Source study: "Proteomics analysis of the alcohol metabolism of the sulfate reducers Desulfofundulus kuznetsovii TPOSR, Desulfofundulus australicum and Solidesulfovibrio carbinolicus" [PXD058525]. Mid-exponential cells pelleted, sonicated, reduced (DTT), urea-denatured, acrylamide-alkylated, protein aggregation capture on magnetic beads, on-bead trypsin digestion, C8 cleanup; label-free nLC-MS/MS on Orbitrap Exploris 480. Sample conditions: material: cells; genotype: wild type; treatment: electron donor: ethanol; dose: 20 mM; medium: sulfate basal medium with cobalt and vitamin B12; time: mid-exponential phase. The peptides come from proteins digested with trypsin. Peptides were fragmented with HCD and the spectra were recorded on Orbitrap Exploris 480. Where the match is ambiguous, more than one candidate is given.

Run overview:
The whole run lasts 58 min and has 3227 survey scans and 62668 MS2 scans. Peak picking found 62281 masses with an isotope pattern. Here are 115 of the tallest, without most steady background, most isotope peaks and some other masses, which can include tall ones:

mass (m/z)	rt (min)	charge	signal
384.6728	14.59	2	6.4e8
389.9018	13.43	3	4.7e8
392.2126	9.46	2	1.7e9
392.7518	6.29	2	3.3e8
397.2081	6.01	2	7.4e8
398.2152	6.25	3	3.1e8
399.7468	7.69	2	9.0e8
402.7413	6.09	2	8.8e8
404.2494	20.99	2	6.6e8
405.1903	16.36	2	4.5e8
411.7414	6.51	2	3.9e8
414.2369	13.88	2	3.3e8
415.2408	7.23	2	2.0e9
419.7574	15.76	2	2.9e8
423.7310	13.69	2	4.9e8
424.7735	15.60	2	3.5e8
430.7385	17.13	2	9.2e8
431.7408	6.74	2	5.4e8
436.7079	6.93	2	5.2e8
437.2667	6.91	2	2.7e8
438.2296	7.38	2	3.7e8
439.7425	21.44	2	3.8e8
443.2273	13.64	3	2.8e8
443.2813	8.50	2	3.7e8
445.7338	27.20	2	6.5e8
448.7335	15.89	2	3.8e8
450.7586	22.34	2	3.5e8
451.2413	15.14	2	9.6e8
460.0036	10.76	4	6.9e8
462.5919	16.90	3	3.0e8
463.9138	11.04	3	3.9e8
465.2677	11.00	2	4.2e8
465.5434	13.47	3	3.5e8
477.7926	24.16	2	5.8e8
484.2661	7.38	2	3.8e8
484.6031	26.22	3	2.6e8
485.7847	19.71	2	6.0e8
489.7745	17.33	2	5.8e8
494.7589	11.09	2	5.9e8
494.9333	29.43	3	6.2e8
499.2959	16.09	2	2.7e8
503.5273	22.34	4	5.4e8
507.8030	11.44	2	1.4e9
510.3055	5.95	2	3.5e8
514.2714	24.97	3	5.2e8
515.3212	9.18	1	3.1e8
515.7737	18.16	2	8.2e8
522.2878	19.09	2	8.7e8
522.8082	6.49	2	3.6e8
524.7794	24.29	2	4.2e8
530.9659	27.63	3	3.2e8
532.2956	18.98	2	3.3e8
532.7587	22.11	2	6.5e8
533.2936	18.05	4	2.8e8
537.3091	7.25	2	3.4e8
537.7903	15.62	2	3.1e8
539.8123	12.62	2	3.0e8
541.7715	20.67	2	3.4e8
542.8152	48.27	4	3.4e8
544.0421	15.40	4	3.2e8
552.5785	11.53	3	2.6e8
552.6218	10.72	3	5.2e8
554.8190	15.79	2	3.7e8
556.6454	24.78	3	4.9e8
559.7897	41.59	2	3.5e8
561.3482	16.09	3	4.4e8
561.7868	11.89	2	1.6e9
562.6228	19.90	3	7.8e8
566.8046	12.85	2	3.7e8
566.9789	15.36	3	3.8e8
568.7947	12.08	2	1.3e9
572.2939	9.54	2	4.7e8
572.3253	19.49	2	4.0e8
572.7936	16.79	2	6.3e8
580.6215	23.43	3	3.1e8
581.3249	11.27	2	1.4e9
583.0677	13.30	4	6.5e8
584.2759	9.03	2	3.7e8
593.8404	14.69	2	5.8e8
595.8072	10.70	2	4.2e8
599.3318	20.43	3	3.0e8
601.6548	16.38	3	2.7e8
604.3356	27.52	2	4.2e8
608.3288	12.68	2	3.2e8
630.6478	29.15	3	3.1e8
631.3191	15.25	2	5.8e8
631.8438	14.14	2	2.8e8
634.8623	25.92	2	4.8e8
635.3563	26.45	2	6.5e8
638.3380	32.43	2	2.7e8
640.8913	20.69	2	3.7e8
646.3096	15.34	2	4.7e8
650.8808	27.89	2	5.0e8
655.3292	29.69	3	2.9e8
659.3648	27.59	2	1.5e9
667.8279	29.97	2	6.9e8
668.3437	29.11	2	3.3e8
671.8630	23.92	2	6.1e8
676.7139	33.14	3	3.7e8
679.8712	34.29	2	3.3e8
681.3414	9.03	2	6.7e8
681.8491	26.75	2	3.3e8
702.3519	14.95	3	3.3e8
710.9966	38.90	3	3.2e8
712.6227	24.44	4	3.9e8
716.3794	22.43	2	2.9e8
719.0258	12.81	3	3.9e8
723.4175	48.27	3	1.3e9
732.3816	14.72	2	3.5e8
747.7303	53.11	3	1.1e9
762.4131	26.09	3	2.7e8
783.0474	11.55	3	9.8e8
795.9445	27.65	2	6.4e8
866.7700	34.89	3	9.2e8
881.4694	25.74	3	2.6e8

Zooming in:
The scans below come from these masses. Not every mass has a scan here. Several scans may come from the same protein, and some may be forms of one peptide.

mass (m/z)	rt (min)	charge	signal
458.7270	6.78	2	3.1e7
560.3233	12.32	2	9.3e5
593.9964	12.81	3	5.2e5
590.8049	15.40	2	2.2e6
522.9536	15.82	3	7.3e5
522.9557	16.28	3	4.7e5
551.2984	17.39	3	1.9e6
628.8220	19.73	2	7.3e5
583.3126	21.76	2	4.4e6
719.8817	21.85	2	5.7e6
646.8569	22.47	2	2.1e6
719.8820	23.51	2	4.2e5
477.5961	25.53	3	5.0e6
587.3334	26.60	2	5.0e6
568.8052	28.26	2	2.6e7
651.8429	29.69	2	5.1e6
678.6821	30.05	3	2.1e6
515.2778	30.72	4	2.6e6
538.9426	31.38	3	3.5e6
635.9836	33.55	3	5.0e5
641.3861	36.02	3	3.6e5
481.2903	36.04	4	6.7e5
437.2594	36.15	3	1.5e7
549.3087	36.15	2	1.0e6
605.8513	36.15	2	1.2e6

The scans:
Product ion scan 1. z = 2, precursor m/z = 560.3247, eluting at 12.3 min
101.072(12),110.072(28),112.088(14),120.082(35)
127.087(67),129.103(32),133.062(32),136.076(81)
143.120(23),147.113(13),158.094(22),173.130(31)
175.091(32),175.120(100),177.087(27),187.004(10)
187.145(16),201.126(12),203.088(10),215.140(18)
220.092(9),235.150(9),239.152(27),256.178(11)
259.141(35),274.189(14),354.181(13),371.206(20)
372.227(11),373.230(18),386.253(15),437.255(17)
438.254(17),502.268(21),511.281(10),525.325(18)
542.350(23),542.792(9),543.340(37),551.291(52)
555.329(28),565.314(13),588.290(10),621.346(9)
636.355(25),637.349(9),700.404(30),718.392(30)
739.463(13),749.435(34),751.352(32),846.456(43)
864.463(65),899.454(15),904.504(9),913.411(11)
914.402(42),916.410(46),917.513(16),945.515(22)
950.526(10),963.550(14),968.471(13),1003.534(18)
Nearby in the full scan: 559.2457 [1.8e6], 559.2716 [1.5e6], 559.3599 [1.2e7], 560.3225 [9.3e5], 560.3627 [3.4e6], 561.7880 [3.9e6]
Top candidate: VRDIAYQVR, highly likely, 90%
Assignments: 101.072: immonium Q; 112.088: immonium R-NH3; 136.076: immonium Y; 158.094: y1-NH3; 175.120: y1; 239.152: b2-NH3; 256.178: b2; 274.189: y2; 354.181: b3-NH3; 371.206: b3; 502.268: y8-NH3²⁺; 555.329: b5; 565.314: y4; 636.355: y5; 718.392: b6; 749.435: y6; 846.456: b7; 864.463: y7; 945.515: b8; 1003.534: y8-NH3

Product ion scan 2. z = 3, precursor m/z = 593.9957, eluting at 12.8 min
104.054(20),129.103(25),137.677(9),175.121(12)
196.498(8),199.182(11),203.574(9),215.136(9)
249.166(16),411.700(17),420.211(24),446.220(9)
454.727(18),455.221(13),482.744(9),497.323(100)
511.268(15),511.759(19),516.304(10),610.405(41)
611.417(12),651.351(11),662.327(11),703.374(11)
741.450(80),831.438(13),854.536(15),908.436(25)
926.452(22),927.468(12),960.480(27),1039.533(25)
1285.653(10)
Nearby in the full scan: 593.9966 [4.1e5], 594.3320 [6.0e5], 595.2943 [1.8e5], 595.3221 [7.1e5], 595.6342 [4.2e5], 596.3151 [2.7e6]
Top candidate: GRNPQTNASIMLPPRK, highly likely, 90%
Assignments: 104.054: immonium M; 129.103: y1-H2O; 249.166: y4²⁺; 411.700: b8-NH3²⁺; 420.211: b8²⁺; 454.727: b9-H2O²⁺; 497.323: y4; 511.268: b10-H2O²⁺; 511.759: b10-NH3²⁺; 610.405: y5; 741.450: y6; 854.536: y7; 908.436: b9-H2O; 926.452: b9; 1039.533: b10

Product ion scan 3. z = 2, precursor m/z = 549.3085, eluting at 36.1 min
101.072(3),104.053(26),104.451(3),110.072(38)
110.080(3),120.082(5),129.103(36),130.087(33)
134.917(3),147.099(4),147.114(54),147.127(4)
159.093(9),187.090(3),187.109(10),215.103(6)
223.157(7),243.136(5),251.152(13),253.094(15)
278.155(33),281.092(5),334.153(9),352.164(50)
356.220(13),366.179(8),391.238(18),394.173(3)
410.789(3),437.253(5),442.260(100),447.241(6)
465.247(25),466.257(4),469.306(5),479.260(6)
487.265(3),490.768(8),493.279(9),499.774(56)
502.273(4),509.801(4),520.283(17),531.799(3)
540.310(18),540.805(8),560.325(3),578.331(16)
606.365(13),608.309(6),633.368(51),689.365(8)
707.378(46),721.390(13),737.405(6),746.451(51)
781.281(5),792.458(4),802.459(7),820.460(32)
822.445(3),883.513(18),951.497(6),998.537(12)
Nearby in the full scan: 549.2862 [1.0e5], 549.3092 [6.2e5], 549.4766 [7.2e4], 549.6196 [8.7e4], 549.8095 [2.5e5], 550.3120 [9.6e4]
Top candidate: VDHLLELMK, almost certain, 99%
Assignments: 104.053: immonium M; 110.072: immonium H; 129.103: y1-H2O; 130.087: y1-NH3; 147.114: y1; 187.109: a2; 215.103: b2; 223.157: internal HL-CO; 243.136: internal LE; 251.152: internal HL; 253.094: internal DH; 278.155: y2; 334.153: b3-H2O; 352.164: b3; 356.220: internal LLE; 366.179: internal DHL; 391.238: y3; 437.253: a4; 442.260: y7²⁺; 447.241: b4-H2O; 465.247: b4; 469.306: internal LLEL; 479.260: internal DHLL; 490.768: y8-H2O²⁺; 493.279: internal HLLE; 499.774: y8²⁺; 502.273: y4-H2O; 520.283: y4; 560.325: b5-H2O; 578.331: b5; 633.368: y5; 689.365: b6-H2O; 707.378: b6; 746.451: y6; 802.459: b7-H2O; 820.460: b7; 883.513: y7; 951.497: b8; 998.537: y8

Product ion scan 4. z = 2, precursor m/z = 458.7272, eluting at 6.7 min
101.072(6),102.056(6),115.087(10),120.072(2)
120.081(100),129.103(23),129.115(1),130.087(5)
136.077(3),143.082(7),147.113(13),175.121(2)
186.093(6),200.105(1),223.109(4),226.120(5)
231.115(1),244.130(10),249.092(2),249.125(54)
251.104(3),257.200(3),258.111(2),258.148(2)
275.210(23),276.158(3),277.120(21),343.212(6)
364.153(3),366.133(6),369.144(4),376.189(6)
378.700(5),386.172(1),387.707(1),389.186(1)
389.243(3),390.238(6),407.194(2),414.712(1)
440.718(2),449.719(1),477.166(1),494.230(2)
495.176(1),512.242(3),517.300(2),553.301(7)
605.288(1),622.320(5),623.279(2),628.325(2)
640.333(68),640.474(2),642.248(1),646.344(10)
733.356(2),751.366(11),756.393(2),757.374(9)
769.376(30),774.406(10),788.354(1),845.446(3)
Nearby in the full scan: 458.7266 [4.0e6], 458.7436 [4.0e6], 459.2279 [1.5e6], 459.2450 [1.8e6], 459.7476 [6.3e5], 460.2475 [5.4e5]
Top candidate: FESYDKK, almost certain, 99%
Assignments: 102.056: immonium E; 120.081: immonium F; 129.103: y1-H2O; 130.087: y1-NH3; 136.077: immonium Y; 147.113: y1; 223.109: internal SY-CO; 244.130: internal DK; 249.125: a2; 251.104: internal SY; 257.200: y2-H2O; 275.210: y2; 277.120: b2; 364.153: b3; 366.133: internal SYD; 376.189: y6-H2O²⁺; 390.238: y3; 407.194: internal YDK; 449.719: parent-H2O²⁺; 494.230: internal SYDK; 495.176: internal ESYD; 553.301: y4; 622.320: y5-H2O; 640.333: y5; 642.248: b5; 751.366: y6-H2O; 769.376: y6
Probable second peptide in the scan: AAQEQLEK (2+, m/z 458.74): 143.082: b2; 276.158: y2; 389.243: y3; 517.300: y4; 646.344: y5; 774.406: y6; 845.446: y7

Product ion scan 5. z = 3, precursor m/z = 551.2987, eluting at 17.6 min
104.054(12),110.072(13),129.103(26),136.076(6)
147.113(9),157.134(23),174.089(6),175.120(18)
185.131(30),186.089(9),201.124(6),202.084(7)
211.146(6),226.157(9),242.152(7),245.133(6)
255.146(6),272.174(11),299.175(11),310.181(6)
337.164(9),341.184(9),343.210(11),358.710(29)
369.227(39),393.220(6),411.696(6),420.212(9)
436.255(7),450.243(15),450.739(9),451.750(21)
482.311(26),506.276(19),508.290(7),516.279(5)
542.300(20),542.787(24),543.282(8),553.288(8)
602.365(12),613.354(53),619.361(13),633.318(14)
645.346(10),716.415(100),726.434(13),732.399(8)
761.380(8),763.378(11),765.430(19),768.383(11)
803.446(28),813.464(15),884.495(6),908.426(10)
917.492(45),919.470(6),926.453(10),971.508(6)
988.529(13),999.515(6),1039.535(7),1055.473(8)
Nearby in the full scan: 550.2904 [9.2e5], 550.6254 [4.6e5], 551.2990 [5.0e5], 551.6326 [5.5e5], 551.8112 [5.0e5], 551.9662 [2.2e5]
Against scan 2, this peptide measures about 128.09 Da lighter. Shared peaks include scan 2's b8²⁺, b9 and b10. Shifted by that mass: that scan's y4 to 369.227 (y3 here), y5 to 482.311 (y4 here), y6 to 613.354 (y5 here), y7 to 726.434 (y6 here).
Top candidate: GRNPQTNASIMLPPR, almost certain, 99%
Assignments: 104.054: immonium M; 175.120: y1; 255.146: y2-NH3; 272.174: y2; 369.227: y3; 411.696: b8-NH3²⁺; 420.212: b8²⁺; 482.311: y4; 553.288: b5; 613.354: y5; 726.434: y6; 768.383: b7; 813.464: y7; 926.453: b9; 1039.535: b10
Probable second peptide in the scan: LANSPIYAPR (2+, m/z 551.31): 185.131: b2; 299.175: b3; 343.210: y3; 506.276: y4; 619.361: y5; 716.415: y6; 803.446: y7; 917.492: y8; 988.529: y9

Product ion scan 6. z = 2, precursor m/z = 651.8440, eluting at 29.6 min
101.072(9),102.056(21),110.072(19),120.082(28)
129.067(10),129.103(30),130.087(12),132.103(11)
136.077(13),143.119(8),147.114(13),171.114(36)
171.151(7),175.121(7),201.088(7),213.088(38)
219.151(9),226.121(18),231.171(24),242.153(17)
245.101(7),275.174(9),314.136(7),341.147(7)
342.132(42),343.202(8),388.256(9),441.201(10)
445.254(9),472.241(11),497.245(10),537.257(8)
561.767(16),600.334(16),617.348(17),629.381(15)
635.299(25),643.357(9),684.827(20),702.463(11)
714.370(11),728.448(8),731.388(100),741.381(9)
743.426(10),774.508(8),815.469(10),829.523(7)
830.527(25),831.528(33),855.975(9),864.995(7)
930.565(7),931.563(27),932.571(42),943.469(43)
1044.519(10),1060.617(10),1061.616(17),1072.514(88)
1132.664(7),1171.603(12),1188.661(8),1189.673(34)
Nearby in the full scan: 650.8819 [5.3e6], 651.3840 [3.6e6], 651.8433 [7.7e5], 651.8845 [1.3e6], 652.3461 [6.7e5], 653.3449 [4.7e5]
Top candidate: FRAELNPDEVL, almost certain, 99%
Assignments: 102.056: immonium E; 120.082: immonium F; 132.103: y1; 231.171: y2; 342.132: internal PDE; 441.201: internal PDEV; 472.241: b8²⁺; 617.348: b5; 731.388: b6; 943.469: b8; 1044.519: a9; 1072.514: b9
Probable second peptide in the scan: IGAETGASILLGAK (2+, m/z 650.88): 147.114: y1; 171.114: b2; 242.153: b3; 275.174: y3; 388.256: y4; 829.523: y9; 930.565: y10

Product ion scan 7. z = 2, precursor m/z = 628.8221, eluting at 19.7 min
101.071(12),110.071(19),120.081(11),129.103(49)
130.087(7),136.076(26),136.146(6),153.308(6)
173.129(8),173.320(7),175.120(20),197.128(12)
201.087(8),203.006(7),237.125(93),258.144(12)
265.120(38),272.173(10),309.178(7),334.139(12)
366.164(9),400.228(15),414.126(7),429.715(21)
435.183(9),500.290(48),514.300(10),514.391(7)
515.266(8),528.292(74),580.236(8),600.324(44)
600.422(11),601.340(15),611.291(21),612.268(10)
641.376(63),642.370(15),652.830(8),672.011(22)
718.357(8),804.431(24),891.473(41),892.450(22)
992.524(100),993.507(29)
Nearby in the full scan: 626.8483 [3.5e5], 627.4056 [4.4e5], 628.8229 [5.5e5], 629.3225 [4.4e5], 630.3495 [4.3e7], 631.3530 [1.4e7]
Top candidate: TYTSYIGAGAPR, almost certain, 99%
Assignments: 136.076: immonium Y; 175.120: y1; 237.125: a2; 265.120: b2; 272.173: y2; 366.164: b3; 400.228: y4; 435.183: b4-H2O; 528.292: y6; 641.376: y7; 804.431: y8; 891.473: y9; 992.524: y10

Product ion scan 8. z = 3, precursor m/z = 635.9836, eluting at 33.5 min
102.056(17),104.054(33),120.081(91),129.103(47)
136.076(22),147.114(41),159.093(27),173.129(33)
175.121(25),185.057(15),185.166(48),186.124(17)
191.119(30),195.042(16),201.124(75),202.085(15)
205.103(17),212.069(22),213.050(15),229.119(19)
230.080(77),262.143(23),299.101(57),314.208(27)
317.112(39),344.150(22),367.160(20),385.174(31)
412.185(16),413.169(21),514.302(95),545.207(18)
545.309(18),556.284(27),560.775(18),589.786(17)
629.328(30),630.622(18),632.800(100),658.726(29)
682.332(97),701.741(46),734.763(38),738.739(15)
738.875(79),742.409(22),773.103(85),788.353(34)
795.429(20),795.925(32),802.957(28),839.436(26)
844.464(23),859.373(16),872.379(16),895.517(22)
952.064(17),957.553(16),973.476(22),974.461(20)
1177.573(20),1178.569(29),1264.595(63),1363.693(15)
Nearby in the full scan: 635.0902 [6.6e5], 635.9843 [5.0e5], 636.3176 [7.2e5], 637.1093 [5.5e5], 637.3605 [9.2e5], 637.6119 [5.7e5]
Top candidate: DNSLLVSGFGKFESYDK, almost certain, 99%
Assignments: 102.056: immonium E; 120.081: immonium F; 129.103: y1-H2O; 136.076: immonium Y; 147.114: y1; 173.129: internal SL-CO; 186.124: internal GK; 201.124: internal SL; 202.085: a2; 212.069: b2-H2O; 213.050: b2-NH3; 230.080: b2; 262.143: y2; 299.101: b3-H2O; 314.208: internal SLL; 317.112: b3; 412.185: b4-H2O; 413.169: b4-NH3; 560.775: y9²⁺; 632.800: y11²⁺; 682.332: y12²⁺; 738.875: y13²⁺; 788.353: y6; 795.429: y14²⁺; 795.925: y14²⁺ M+1; 973.476: y8; 1177.573: y10; 1178.569: y10 M+1; 1264.595: y11

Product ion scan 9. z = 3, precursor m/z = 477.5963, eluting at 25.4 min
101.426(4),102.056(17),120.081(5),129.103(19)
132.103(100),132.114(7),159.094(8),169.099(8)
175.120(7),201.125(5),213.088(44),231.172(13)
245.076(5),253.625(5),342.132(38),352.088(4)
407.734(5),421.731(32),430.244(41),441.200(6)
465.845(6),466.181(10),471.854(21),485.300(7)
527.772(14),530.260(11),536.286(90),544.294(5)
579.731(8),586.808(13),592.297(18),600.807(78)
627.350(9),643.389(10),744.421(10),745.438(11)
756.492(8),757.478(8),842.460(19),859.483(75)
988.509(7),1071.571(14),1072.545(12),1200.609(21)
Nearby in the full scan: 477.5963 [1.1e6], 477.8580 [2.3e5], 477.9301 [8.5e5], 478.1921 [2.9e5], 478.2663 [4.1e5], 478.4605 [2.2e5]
Compared with scan 6, the neutral mass is about 128.09 Da heavier. Shared peaks include scan 6's y1 and y2. Shifted by that mass, divided by the ion's charge: scan 6's b5 to 745.438 (b6 here), b6 to 859.483 (b7 here), b8 to 1071.571 (b9 here), b8²⁺ to 536.286 (b9²⁺ here), b9 to 1200.609 (b10 here).
Top candidate: KFRAELNPDEVL, highly likely, 90%
Assignments: 102.056: immonium E; 120.081: immonium F; 132.103: y1; 213.088: internal PD; 231.172: y2; 245.076: internal DE; 342.132: internal PDE; 421.731: b7-NH3²⁺; 430.244: b7²⁺; 441.200: internal PDEV; 485.300: b4-H2O; 527.772: b9-NH3²⁺; 536.286: b9²⁺; 592.297: b10-NH3²⁺; 600.807: b10²⁺; 745.438: b6; 842.460: b7-NH3; 859.483: b7; 1071.571: b9; 1200.609: b10

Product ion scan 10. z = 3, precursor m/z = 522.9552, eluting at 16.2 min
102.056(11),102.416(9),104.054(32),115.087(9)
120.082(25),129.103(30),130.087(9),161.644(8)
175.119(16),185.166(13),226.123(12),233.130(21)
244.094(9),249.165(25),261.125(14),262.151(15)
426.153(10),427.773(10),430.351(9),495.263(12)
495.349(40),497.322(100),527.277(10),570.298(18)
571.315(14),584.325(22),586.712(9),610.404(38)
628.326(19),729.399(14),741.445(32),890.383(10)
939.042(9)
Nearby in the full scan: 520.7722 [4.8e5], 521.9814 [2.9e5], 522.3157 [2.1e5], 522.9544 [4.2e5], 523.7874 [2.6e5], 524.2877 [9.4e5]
Relative to scan 2, the neutral mass is about 213.12 Da lighter. The peaks in common include that scan's y4, y4²⁺, y5 and y6.
Top candidate: NPQTNASIMLPPRK, highly likely, 90%
Assignments: 104.054: immonium M; 129.103: y1-H2O; 130.087: y1-NH3; 249.165: y4²⁺; 427.773: y7²⁺; 497.322: y4; 610.404: y5; 741.445: y6

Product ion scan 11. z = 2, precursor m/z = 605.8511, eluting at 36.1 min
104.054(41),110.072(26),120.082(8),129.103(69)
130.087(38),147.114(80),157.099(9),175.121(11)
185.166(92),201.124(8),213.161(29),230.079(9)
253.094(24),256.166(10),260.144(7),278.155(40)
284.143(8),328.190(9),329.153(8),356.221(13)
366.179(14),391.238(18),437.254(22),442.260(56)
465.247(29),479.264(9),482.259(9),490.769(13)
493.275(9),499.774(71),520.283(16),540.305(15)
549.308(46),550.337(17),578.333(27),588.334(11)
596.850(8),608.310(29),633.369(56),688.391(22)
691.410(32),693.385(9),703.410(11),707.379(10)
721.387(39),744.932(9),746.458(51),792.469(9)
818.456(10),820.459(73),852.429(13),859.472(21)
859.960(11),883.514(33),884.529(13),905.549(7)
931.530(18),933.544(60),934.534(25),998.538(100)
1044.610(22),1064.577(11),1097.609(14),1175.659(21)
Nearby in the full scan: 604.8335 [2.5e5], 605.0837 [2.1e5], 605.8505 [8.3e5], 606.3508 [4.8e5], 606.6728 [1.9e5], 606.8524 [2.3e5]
Relative to scan 3, this peptide measures about 113.09 Da heavier. The two peak together, so the shorter may have broken off the longer in the ion source. Shared peaks include scan 3's y3, y4, y5, y6, y7, y7²⁺, y8 and y8²⁺. Moved by the same mass: scan 3's b2 to 328.190 (b3 here), b3 to 465.247 (b4 here), b4 to 578.333 (b5 here), b5 to 691.410 (b6 here), b6 to 820.459 (b7 here).
Top candidate: LVDHLLELMK, almost certain, 99%
Assignments: 104.054: immonium M; 110.072: immonium H; 129.103: y1-H2O; 130.087: y1-NH3; 147.114: y1; 185.166: a2; 213.161: b2; 253.094: internal DH; 260.144: y2-H2O; 278.155: y2; 328.190: b3; 356.221: internal LLE; 366.179: internal DHL; 391.238: y3; 437.254: a4; 442.260: y7²⁺; 465.247: b4; 479.264: internal DHLL; 490.769: y8-H2O²⁺; 499.774: y8²⁺; 520.283: y4; 540.305: y9-H2O²⁺; 549.308: y9²⁺; 550.337: a5; 578.333: b5; 596.850: parent-H2O²⁺; 633.369: y5; 691.410: b6; 746.458: y6; 792.469: a7; 820.459: b7; 883.514: y7; 905.549: a8; 933.544: b8; 998.538: y8; 1064.577: b9; 1097.609: y9

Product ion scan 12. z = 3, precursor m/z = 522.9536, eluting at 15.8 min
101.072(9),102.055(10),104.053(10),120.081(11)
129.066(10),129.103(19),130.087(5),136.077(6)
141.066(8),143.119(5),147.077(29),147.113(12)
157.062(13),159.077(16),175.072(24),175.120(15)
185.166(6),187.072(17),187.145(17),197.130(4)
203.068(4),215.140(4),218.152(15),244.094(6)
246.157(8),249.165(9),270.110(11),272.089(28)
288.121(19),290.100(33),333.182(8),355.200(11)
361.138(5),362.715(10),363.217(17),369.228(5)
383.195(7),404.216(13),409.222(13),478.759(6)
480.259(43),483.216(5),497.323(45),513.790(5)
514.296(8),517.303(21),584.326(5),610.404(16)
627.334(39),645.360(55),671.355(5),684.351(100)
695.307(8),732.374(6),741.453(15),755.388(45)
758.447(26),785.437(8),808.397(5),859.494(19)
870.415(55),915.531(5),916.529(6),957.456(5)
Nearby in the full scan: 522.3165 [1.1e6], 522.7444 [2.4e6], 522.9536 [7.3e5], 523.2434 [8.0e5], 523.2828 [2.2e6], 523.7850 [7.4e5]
Same precursor as scan 10 and at about the same time. The peaks in common include that scan's y4, y4²⁺, y5 and y6.
Top candidate: NPQTNASIMLPPRK, more likely than not, 70%; anything else, less likely, 30%
Assignments: 101.072: immonium Q; 104.053: immonium M; 129.103: y1-H2O; 130.087: y1-NH3; 147.113: y1; 249.165: y4²⁺; 362.715: y6-NH3²⁺; 497.323: y4; 610.404: y5; 695.307: b7-H2O; 741.453: y6; 808.397: b8-H2O; 957.456: b9
Probable second peptide in the scan: SSDAGFAYAR (2+, m/z 522.74): 175.072: b2; 175.120: y1; 246.157: y2; 290.100: b3; 361.138: b4; 409.222: y3; 480.259: y4; 627.334: y5; 684.351: y6; 755.388: y7; 870.415: y8

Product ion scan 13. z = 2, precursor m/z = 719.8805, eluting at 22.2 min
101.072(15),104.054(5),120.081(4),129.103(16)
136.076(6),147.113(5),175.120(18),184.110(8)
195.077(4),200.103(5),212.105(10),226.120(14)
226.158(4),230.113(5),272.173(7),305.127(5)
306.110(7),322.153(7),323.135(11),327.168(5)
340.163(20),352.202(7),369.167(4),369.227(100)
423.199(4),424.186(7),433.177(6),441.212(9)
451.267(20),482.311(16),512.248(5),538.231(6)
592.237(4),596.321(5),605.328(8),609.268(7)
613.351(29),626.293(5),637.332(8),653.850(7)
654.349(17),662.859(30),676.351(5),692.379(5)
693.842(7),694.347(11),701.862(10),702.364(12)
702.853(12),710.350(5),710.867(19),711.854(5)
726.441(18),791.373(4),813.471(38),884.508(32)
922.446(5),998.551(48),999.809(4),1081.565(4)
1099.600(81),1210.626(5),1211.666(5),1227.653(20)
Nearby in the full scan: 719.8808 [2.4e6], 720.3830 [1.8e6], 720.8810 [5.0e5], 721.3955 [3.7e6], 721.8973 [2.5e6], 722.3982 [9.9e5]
Against scan 10, the neutral mass is about 128.10 Da lighter. Shifted by that mass: that scan's y4 to 369.227 (y3 here), y5 to 482.311 (y4 here), y6 to 613.351 (y5 here).
Top candidate: NPQTNASIMLPPR, almost certain, 99%
Assignments: 101.072: immonium Q; 104.054: immonium M; 175.120: y1; 184.110: a2; 195.077: b2-NH3; 212.105: b2; 226.120: internal PQ; 230.113: internal QT; 272.173: y2; 322.153: b3-H2O; 323.135: b3-NH3; 327.168: internal PQT; 340.163: b3; 352.202: y3-NH3; 369.227: y3; 423.199: b4-H2O; 424.186: b4-NH3; 441.212: b4; 482.311: y4; 512.248: internal PQTNA; 538.231: b5-NH3; 596.321: y5-NH3; 605.328: y11-H2O²⁺; 609.268: b6-NH3; 613.351: y5; 626.293: b6; 653.850: y12-H2O²⁺; 654.349: y12-NH3²⁺; 662.859: y12²⁺; 726.441: y6; 813.471: y7; 884.508: y8; 998.551: y9; 1099.600: y10; 1210.626: y11-NH3; 1227.653: y11

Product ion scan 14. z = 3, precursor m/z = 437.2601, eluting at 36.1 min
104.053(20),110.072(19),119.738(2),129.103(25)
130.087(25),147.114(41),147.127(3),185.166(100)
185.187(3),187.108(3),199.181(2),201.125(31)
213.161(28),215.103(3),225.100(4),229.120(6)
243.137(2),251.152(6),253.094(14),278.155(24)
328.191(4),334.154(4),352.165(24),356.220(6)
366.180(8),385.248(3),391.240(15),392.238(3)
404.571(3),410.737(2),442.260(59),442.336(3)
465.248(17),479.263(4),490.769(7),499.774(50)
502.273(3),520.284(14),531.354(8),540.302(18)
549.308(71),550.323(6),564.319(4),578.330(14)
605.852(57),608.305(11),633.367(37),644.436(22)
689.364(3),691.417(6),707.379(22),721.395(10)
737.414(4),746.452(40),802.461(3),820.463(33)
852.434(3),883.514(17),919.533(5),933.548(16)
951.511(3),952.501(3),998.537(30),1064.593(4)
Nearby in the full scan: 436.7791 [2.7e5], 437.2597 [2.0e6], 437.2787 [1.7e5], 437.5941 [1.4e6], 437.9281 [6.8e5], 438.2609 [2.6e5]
Relative to scan 11, the neutral mass is about 99.07 Da heavier. The two peak together, so the shorter may have broken off the longer in the ion source. Recurring here: that scan's y4, y5, y6, y7, y7²⁺, y8, y8²⁺ and y9²⁺. Shifted by that mass: scan 11's b4 to 564.319 (b5 here), b7 to 919.533 (b8 here).
Top candidate: VLVDHLLELMK, almost certain, 99%
Assignments: 104.053: immonium M; 110.072: immonium H; 129.103: y1-H2O; 130.087: y1-NH3; 147.114: y1; 185.166: a2; 187.108: internal VD-CO; 213.161: b2; 215.103: internal VD; 225.100: internal DH-CO; 243.137: internal LE; 251.152: internal HL; 253.094: internal DH; 278.155: y2; 328.191: internal LVD; 352.165: internal VDH; 356.220: internal LLE; 366.180: internal DHL; 391.240: y3; 442.260: y7²⁺; 465.248: internal LVDH; 479.263: internal DHLL; 490.769: y8-H2O²⁺; 499.774: y8²⁺; 502.273: y4-H2O; 520.284: y4; 540.302: y9-H2O²⁺; 549.308: y9²⁺; 564.319: b5; 605.852: y10²⁺; 633.367: y5; 746.452: y6; 883.514: y7; 919.533: b8; 998.537: y8

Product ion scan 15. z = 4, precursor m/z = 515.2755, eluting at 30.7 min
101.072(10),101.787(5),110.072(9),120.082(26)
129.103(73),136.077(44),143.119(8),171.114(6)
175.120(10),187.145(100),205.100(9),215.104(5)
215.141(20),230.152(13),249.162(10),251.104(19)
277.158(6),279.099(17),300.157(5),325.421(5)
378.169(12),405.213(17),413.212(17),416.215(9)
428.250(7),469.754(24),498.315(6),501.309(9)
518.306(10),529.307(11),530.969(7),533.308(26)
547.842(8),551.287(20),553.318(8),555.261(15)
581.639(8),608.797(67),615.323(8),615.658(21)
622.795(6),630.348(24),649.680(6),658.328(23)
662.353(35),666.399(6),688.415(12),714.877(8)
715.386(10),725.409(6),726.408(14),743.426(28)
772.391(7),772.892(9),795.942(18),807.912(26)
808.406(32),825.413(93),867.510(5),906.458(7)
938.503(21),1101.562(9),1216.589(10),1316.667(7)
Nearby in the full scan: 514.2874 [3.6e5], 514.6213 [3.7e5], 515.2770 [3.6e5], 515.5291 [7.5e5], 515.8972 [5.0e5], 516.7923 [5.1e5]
Top candidate: TLTKADIVDYIYEKTER, almost certain, 99%
Assignments: 136.077: immonium Y; 175.120: y1; 187.145: a2; 215.104: internal VD; 215.141: b2; 230.152: internal TK; 249.162: b5-H2O²⁺; 251.104: internal DY-CO; 277.158: internal YI; 279.099: internal DY; 300.157: internal ADI; 378.169: internal VDY; 405.213: y3; 413.212: y6²⁺; 416.215: internal TKAD; 428.250: internal KADI; 469.754: y7²⁺; 533.308: y4; 551.287: y8²⁺; 581.639: y14³⁺; 608.797: y9²⁺; 615.323: y15³⁺; 630.348: b6; 658.328: y10²⁺; 662.353: y5; 714.877: y11²⁺; 726.408: b7-NH3; 743.426: b7; 772.391: y12²⁺; 772.892: y12²⁺ M+1; 807.912: y13²⁺; 808.406: y13²⁺ M+1; 825.413: y6; 938.503: y7; 1101.562: y8; 1216.589: y9

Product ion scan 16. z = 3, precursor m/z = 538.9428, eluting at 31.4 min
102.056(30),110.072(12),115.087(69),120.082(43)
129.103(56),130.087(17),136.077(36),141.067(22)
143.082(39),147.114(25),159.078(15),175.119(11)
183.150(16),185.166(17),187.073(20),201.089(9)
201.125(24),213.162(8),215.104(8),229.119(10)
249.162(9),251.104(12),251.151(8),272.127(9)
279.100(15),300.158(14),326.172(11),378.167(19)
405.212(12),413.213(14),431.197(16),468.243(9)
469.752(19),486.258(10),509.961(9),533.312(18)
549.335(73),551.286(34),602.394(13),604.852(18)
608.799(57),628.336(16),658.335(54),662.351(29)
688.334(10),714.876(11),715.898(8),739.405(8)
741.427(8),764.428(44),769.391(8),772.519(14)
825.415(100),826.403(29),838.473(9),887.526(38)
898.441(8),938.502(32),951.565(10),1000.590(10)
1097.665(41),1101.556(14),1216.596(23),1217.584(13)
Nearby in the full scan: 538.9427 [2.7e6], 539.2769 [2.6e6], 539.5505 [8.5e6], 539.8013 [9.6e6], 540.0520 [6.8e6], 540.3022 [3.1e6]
Against scan 15, the neutral mass is about 443.27 Da lighter. Recurring here: scan 15's y7, y7²⁺, y8, y8²⁺, y9, y9²⁺, y10²⁺ and y11²⁺. Moved by the same mass: that scan's b7 to 300.158 (b3 here).
Top candidate: ADIVDYIYEKTER, almost certain, 99%
Assignments: 102.056: immonium E; 136.077: immonium Y; 159.078: a2; 175.119: y1; 187.073: b2; 300.158: b3; 378.167: internal VDY; 405.212: y3; 413.213: y6²⁺; 469.752: y7²⁺; 533.312: y4; 551.286: y8²⁺; 608.799: y9²⁺; 658.335: y10²⁺; 662.351: y5; 714.876: y11²⁺; 825.415: y6; 938.502: y7; 1101.556: y8; 1216.596: y9
Probable second peptide in the scan: AAEVKEPGFEPLDAVKDVIK (4+, m/z 539.55): 143.082: b2; 147.114: y1; 272.127: b3; 602.394: y5; 628.336: b6; 887.526: y8; 1097.665: y10

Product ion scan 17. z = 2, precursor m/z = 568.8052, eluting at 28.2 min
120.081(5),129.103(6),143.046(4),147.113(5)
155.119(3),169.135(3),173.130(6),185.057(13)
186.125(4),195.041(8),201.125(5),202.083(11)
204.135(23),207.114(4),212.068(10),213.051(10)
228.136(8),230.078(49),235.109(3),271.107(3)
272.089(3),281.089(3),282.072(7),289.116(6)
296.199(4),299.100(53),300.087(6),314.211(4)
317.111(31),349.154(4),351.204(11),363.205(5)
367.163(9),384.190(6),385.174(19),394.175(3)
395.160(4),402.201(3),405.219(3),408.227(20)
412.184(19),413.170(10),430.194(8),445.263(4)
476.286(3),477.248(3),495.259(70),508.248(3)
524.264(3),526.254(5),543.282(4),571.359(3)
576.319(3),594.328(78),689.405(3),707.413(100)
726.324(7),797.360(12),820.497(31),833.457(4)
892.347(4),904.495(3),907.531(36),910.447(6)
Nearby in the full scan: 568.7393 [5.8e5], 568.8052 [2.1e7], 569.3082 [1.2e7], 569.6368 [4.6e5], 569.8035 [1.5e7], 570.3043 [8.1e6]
Against scan 8, the neutral mass is about 769.33 Da lighter. Recurring here: that scan's b2, b3 and y1. Shifted by that mass: scan 8's y11 to 495.259 (y5 here).
Top candidate: DNSLLVSGFGK, almost certain, 99%
Assignments: 120.081: immonium F; 129.103: y1-H2O; 147.113: y1; 173.130: internal SL-CO; 186.125: y2-H2O; 201.125: internal SL; 202.083: a2; 204.135: y2; 212.068: b2-H2O; 213.051: b2-NH3; 230.078: b2; 289.116: a3; 296.199: internal SLL-H2O; 299.100: b3-H2O; 300.087: b3-NH3; 314.211: internal SLL; 317.111: b3; 349.154: internal SGFG; 351.204: y3; 402.201: a4; 408.227: y4; 412.184: b4-H2O; 413.170: b4-NH3; 430.194: b4; 445.263: y9-H2O²⁺; 477.248: y5-H2O; 495.259: y5; 526.254: b5-NH3; 543.282: b5; 576.319: y6-H2O; 594.328: y6; 689.405: y7-H2O; 707.413: y7; 820.497: y8; 907.531: y9

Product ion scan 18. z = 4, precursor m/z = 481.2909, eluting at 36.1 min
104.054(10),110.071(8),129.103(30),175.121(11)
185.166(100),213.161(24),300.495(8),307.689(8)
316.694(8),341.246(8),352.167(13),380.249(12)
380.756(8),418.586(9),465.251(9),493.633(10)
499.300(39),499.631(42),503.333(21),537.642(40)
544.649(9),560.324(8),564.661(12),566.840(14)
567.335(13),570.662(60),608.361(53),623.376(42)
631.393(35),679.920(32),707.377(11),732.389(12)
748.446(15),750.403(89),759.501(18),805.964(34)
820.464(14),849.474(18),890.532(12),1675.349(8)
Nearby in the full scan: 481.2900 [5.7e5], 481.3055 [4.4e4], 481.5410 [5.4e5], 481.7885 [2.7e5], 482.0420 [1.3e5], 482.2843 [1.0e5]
Compared with scan 14, the neutral mass is about 612.38 Da heavier. The peaks in common include that scan's b2. Shifted by that mass, divided by the ion's charge: that scan's y2 to 890.532 (y7 here), y7²⁺ to 748.446 (y12²⁺ here), y8²⁺ to 805.964 (y13²⁺ here).
Top candidate: VLVDHLLELMKQSIKR, almost certain, 99%
Assignments: 104.054: immonium M; 110.071: immonium H; 175.121: y1; 185.166: a2; 213.161: b2; 307.689: y5-NH3²⁺; 352.167: internal VDH; 380.249: y6²⁺; 465.251: internal LVDH; 499.300: y12³⁺; 499.631: y12³⁺ M+1; 503.333: y4; 537.642: y13³⁺; 566.840: y9²⁺; 570.662: y14³⁺; 608.361: y15³⁺; 623.376: y10²⁺; 631.393: y5; 679.920: y11²⁺; 748.446: y12²⁺; 805.964: y13²⁺; 890.532: y7

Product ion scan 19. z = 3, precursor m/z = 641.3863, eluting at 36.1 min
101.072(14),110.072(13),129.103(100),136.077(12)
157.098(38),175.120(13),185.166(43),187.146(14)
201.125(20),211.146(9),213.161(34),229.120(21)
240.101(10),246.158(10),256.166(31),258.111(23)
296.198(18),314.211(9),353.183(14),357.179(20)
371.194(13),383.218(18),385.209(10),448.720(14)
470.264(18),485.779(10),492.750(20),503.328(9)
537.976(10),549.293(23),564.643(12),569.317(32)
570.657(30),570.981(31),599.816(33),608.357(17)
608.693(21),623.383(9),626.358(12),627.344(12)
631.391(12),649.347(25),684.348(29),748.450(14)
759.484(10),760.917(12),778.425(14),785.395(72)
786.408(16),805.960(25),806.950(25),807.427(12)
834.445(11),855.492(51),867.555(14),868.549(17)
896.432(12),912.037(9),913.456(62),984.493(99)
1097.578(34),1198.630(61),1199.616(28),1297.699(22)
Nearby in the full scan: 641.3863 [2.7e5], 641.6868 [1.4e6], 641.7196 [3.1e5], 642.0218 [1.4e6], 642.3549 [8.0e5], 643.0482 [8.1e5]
Same neutral mass as scan 18, in a different charge state and at about the same time. The peaks in common include scan 18's b2, y1, y4, y5, y10²⁺, y12²⁺, y13²⁺ and y15³⁺.
Top candidate: VLVDHLLELMKQSIKR, almost certain, 99%
Assignments: 101.072: immonium Q; 110.072: immonium H; 175.120: y1; 185.166: a2; 213.161: b2; 503.328: y4; 608.357: y15³⁺; 608.693: y15³⁺ M+1; 623.383: y10²⁺; 631.391: y5; 748.450: y12²⁺; 759.484: y6; 805.960: y13²⁺; 855.492: y14²⁺; 912.037: y15²⁺
Probable second peptide in the scan: GVVEQLVTLAQTDSVHAR (3+, m/z 641.69): 157.098: b2; 246.158: y2; 256.166: b3; 383.218: y3; 385.209: b4; 569.317: y5; 626.358: b6; 684.348: y6; 785.395: y7; 913.456: y8; 984.493: y9; 1097.578: y10; 1198.630: y11; 1297.699: y12

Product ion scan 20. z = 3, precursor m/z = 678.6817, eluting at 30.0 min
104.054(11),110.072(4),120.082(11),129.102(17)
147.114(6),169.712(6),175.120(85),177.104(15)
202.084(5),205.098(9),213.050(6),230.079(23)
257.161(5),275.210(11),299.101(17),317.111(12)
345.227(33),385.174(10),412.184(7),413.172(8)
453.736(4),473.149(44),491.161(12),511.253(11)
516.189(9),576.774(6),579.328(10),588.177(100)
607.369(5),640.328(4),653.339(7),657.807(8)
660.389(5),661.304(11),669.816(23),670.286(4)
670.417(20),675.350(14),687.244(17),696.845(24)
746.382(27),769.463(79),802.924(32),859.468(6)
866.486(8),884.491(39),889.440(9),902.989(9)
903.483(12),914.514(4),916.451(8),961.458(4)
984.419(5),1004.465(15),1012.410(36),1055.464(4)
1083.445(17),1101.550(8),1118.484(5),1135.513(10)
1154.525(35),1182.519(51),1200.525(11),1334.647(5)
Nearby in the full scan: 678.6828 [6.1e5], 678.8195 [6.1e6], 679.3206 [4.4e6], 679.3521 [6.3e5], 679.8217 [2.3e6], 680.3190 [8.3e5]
Relative to scan 8, this peptide measures about 128.09 Da heavier. Recurring here: that scan's b2, b3 and y1. Shifted by that mass, divided by the ion's charge: scan 8's y6 to 916.451 (y7 here), y8 to 1101.550 (y9 here), y11²⁺ to 696.845 (y12²⁺ here), y12²⁺ to 746.382 (y13²⁺ here), y13²⁺ to 802.924 (y14²⁺ here).
Top candidate: DNSLLVSGFGKFESYDKK, almost certain, 99%
Assignments: 120.082: immonium F; 129.102: y1-H2O; 147.114: y1; 202.084: a2; 213.050: b2-NH3; 230.079: b2; 275.210: y2; 299.101: b3-H2O; 317.111: b3; 412.184: b4-H2O; 413.172: b4-NH3; 640.328: y5; 653.339: y11²⁺; 696.845: y12²⁺; 746.382: y13²⁺; 802.924: y14²⁺; 859.468: y15²⁺; 902.989: y16²⁺; 903.483: y16²⁺ M+1; 916.451: y7; 1101.550: y9

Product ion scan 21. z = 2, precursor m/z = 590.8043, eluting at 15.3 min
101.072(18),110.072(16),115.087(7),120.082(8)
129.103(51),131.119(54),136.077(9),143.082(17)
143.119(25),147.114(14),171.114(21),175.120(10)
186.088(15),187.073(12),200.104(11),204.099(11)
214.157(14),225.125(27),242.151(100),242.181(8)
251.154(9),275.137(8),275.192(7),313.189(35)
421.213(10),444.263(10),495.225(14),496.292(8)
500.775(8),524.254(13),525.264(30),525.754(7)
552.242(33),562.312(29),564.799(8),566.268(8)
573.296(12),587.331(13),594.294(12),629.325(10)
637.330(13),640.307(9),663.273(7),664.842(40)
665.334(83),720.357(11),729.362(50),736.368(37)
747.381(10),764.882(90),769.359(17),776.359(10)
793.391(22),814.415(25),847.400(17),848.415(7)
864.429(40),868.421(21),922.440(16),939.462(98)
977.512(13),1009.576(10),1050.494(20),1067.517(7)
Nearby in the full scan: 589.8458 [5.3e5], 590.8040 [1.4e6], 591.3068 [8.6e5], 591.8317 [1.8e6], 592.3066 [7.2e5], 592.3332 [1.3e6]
Top candidate: IQAVEDHLAQG, almost certain, 99%
Assignments: 101.072: immonium Q; 110.072: immonium H; 186.088: y2-H2O; 187.073: y2-NH3; 204.099: y2; 214.157: a2; 225.125: b2-NH3; 242.151: b2; 275.137: y3; 313.189: b3; 495.225: internal EDHL; 525.264: y10-H2O²⁺; 525.754: y10-NH3²⁺; 640.307: y6; 769.359: y7; 776.359: b7-NH3; 793.391: b7; 868.421: y8; 922.440: y9-NH3; 939.462: y9; 977.512: b9; 1050.494: y10-NH3; 1067.517: y10

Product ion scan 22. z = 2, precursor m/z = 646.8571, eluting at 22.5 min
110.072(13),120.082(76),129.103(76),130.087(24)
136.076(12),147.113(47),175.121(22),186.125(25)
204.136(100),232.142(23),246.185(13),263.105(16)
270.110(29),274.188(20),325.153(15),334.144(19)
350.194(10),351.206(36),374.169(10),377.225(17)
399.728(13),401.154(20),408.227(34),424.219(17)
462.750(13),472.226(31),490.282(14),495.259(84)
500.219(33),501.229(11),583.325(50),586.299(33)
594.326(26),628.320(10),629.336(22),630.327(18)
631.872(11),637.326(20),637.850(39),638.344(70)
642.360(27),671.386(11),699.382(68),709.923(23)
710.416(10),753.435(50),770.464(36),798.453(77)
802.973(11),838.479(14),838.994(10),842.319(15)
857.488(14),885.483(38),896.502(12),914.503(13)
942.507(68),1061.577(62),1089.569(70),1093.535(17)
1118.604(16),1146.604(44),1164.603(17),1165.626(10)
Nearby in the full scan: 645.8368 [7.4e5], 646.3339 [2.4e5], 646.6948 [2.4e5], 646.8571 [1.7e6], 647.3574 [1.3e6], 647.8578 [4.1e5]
Against scan 17, this peptide measures about 156.10 Da heavier. The peaks in common include scan 17's y1, y2, y3, y4, y5 and y6. Shifted by that mass: scan 17's b4 to 586.299 (b5 here), b5 to 699.382 (b6 here).
Top candidate: RDNSLLVSGFGK, almost certain, 99%
Assignments: 120.082: immonium F; 129.103: y1-H2O; 130.087: y1-NH3; 147.113: y1; 186.125: y2-H2O; 204.136: y2; 350.194: b6²⁺; 351.206: y3; 399.728: b7²⁺; 408.227: y4; 462.750: b9-H2O²⁺; 495.259: y5; 586.299: b5; 594.326: y6; 637.850: parent-H2O²⁺; 638.344: parent-NH3²⁺; 671.386: a6; 699.382: b6; 798.453: b7; 857.488: a8; 885.483: b8; 942.507: b9; 1061.577: a10; 1089.569: b10; 1118.604: a11; 1146.604: b11

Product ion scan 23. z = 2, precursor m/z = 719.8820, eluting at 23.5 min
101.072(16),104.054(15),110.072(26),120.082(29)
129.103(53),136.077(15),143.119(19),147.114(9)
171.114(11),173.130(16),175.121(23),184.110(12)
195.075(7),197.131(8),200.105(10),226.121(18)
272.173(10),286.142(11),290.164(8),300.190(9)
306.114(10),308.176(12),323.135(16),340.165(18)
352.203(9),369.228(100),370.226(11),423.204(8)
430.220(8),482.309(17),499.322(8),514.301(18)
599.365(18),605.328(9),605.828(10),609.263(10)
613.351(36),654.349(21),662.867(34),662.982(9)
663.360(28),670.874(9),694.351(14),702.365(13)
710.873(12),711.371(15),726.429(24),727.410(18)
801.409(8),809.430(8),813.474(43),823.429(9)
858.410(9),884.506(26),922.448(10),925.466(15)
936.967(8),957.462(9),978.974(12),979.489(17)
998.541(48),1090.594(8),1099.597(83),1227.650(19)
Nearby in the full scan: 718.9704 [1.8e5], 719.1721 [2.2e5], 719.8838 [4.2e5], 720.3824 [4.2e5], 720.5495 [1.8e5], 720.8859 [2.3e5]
The same precursor as scan 13. Recurring here: scan 13's y5, y6, y7, y8, y9, y10, y11 and y12²⁺.
Top candidate: NPQTNASIMLPPR, almost certain, 99%
Assignments: 101.072: immonium Q; 104.054: immonium M; 175.121: y1; 184.110: a2; 195.075: b2-NH3; 226.121: internal PQ; 272.173: y2; 323.135: b3-NH3; 340.165: b3; 352.203: y3-NH3; 369.228: y3; 423.204: b4-H2O; 482.309: y4; 605.328: y11-H2O²⁺; 605.828: y11-NH3²⁺; 609.263: b6-NH3; 613.351: y5; 654.349: y12-NH3²⁺; 662.867: y12²⁺; 710.873: parent-H2O²⁺; 711.371: parent-NH3²⁺; 726.429: y6; 813.474: y7; 884.506: y8; 957.462: b9; 998.541: y9; 1099.597: y10; 1227.650: y11

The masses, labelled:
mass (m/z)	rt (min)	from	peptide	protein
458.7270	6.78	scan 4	FESYDKK	Integration host factor subunit alpha (A0A4P6HFG9)
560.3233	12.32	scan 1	VRDIAYQVR	Multidrug transporter AcrB (A0A4P6HP07)
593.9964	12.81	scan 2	GRNPQTNASIMLPPRK	Integration host factor subunit alpha (A0A4P6HFG9)
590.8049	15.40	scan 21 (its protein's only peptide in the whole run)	IQAVEDHLAQG	Thiamine-binding protein domain-containing protein (A0A4P6I0D7) (rests on one peptide)
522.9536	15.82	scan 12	NPQTNASIMLPPRK (uncertain)	Integration host factor subunit alpha (A0A4P6HFG9), if the peptide is right
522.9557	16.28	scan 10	NPQTNASIMLPPRK	Integration host factor subunit alpha (A0A4P6HFG9)
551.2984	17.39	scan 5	GRNPQTNASIMLPPR	Integration host factor subunit alpha (A0A4P6HFG9)
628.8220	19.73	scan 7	TYTSYIGAGAPR	Multidrug transporter AcrB (A0A4P6HP07)
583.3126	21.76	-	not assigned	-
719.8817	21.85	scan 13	NPQTNASIMLPPR	Integration host factor subunit alpha (A0A4P6HFG9)
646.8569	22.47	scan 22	RDNSLLVSGFGK	Integration host factor subunit alpha (A0A4P6HFG9)
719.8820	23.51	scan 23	NPQTNASIMLPPR	Integration host factor subunit alpha (A0A4P6HFG9)
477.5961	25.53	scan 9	KFRAELNPDEVL	Integration host factor subunit alpha (A0A4P6HFG9)
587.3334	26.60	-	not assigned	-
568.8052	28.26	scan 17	DNSLLVSGFGK	Integration host factor subunit alpha (A0A4P6HFG9)
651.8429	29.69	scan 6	FRAELNPDEVL	Integration host factor subunit alpha (A0A4P6HFG9)
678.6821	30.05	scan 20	DNSLLVSGFGKFESYDKK	Integration host factor subunit alpha (A0A4P6HFG9)
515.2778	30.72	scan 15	TLTKADIVDYIYEKTER	Integration host factor subunit alpha (A0A4P6HFG9)
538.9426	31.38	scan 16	ADIVDYIYEKTER	Integration host factor subunit alpha (A0A4P6HFG9)
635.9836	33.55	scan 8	DNSLLVSGFGKFESYDK	Integration host factor subunit alpha (A0A4P6HFG9)
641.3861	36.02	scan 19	VLVDHLLELMKQSIKR	Integration host factor subunit alpha (A0A4P6HFG9)
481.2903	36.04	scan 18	VLVDHLLELMKQSIKR	Integration host factor subunit alpha (A0A4P6HFG9)
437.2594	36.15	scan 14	VLVDHLLELMK	Integration host factor subunit alpha (A0A4P6HFG9)
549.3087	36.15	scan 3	VDHLLELMK	Integration host factor subunit alpha (A0A4P6HFG9)
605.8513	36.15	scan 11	LVDHLLELMK	Integration host factor subunit alpha (A0A4P6HFG9)

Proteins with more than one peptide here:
- Scans 1 and 7: 2 peptides of Multidrug transporter AcrB (C3Y92_16870, A0A4P6HP07, Solidesulfovibrio carbinolicus). These scans cover residues 594-605 and 680-688 of its 1020 residues.
- Scans 2, 3, 4, 5, 6, 8, 9, 10, 11, 13, 14, 15, 16, 17, 18, 19, 20, 22 and 23: 17 peptides of Integration host factor subunit alpha (C3Y92_00740, A0A4P6HFG9, Solidesulfovibrio carbinolicus). These scans cover residues 5-21, 28-61, 65-80 and 89-100 of its 100 residues. Scan 12 may belong here too.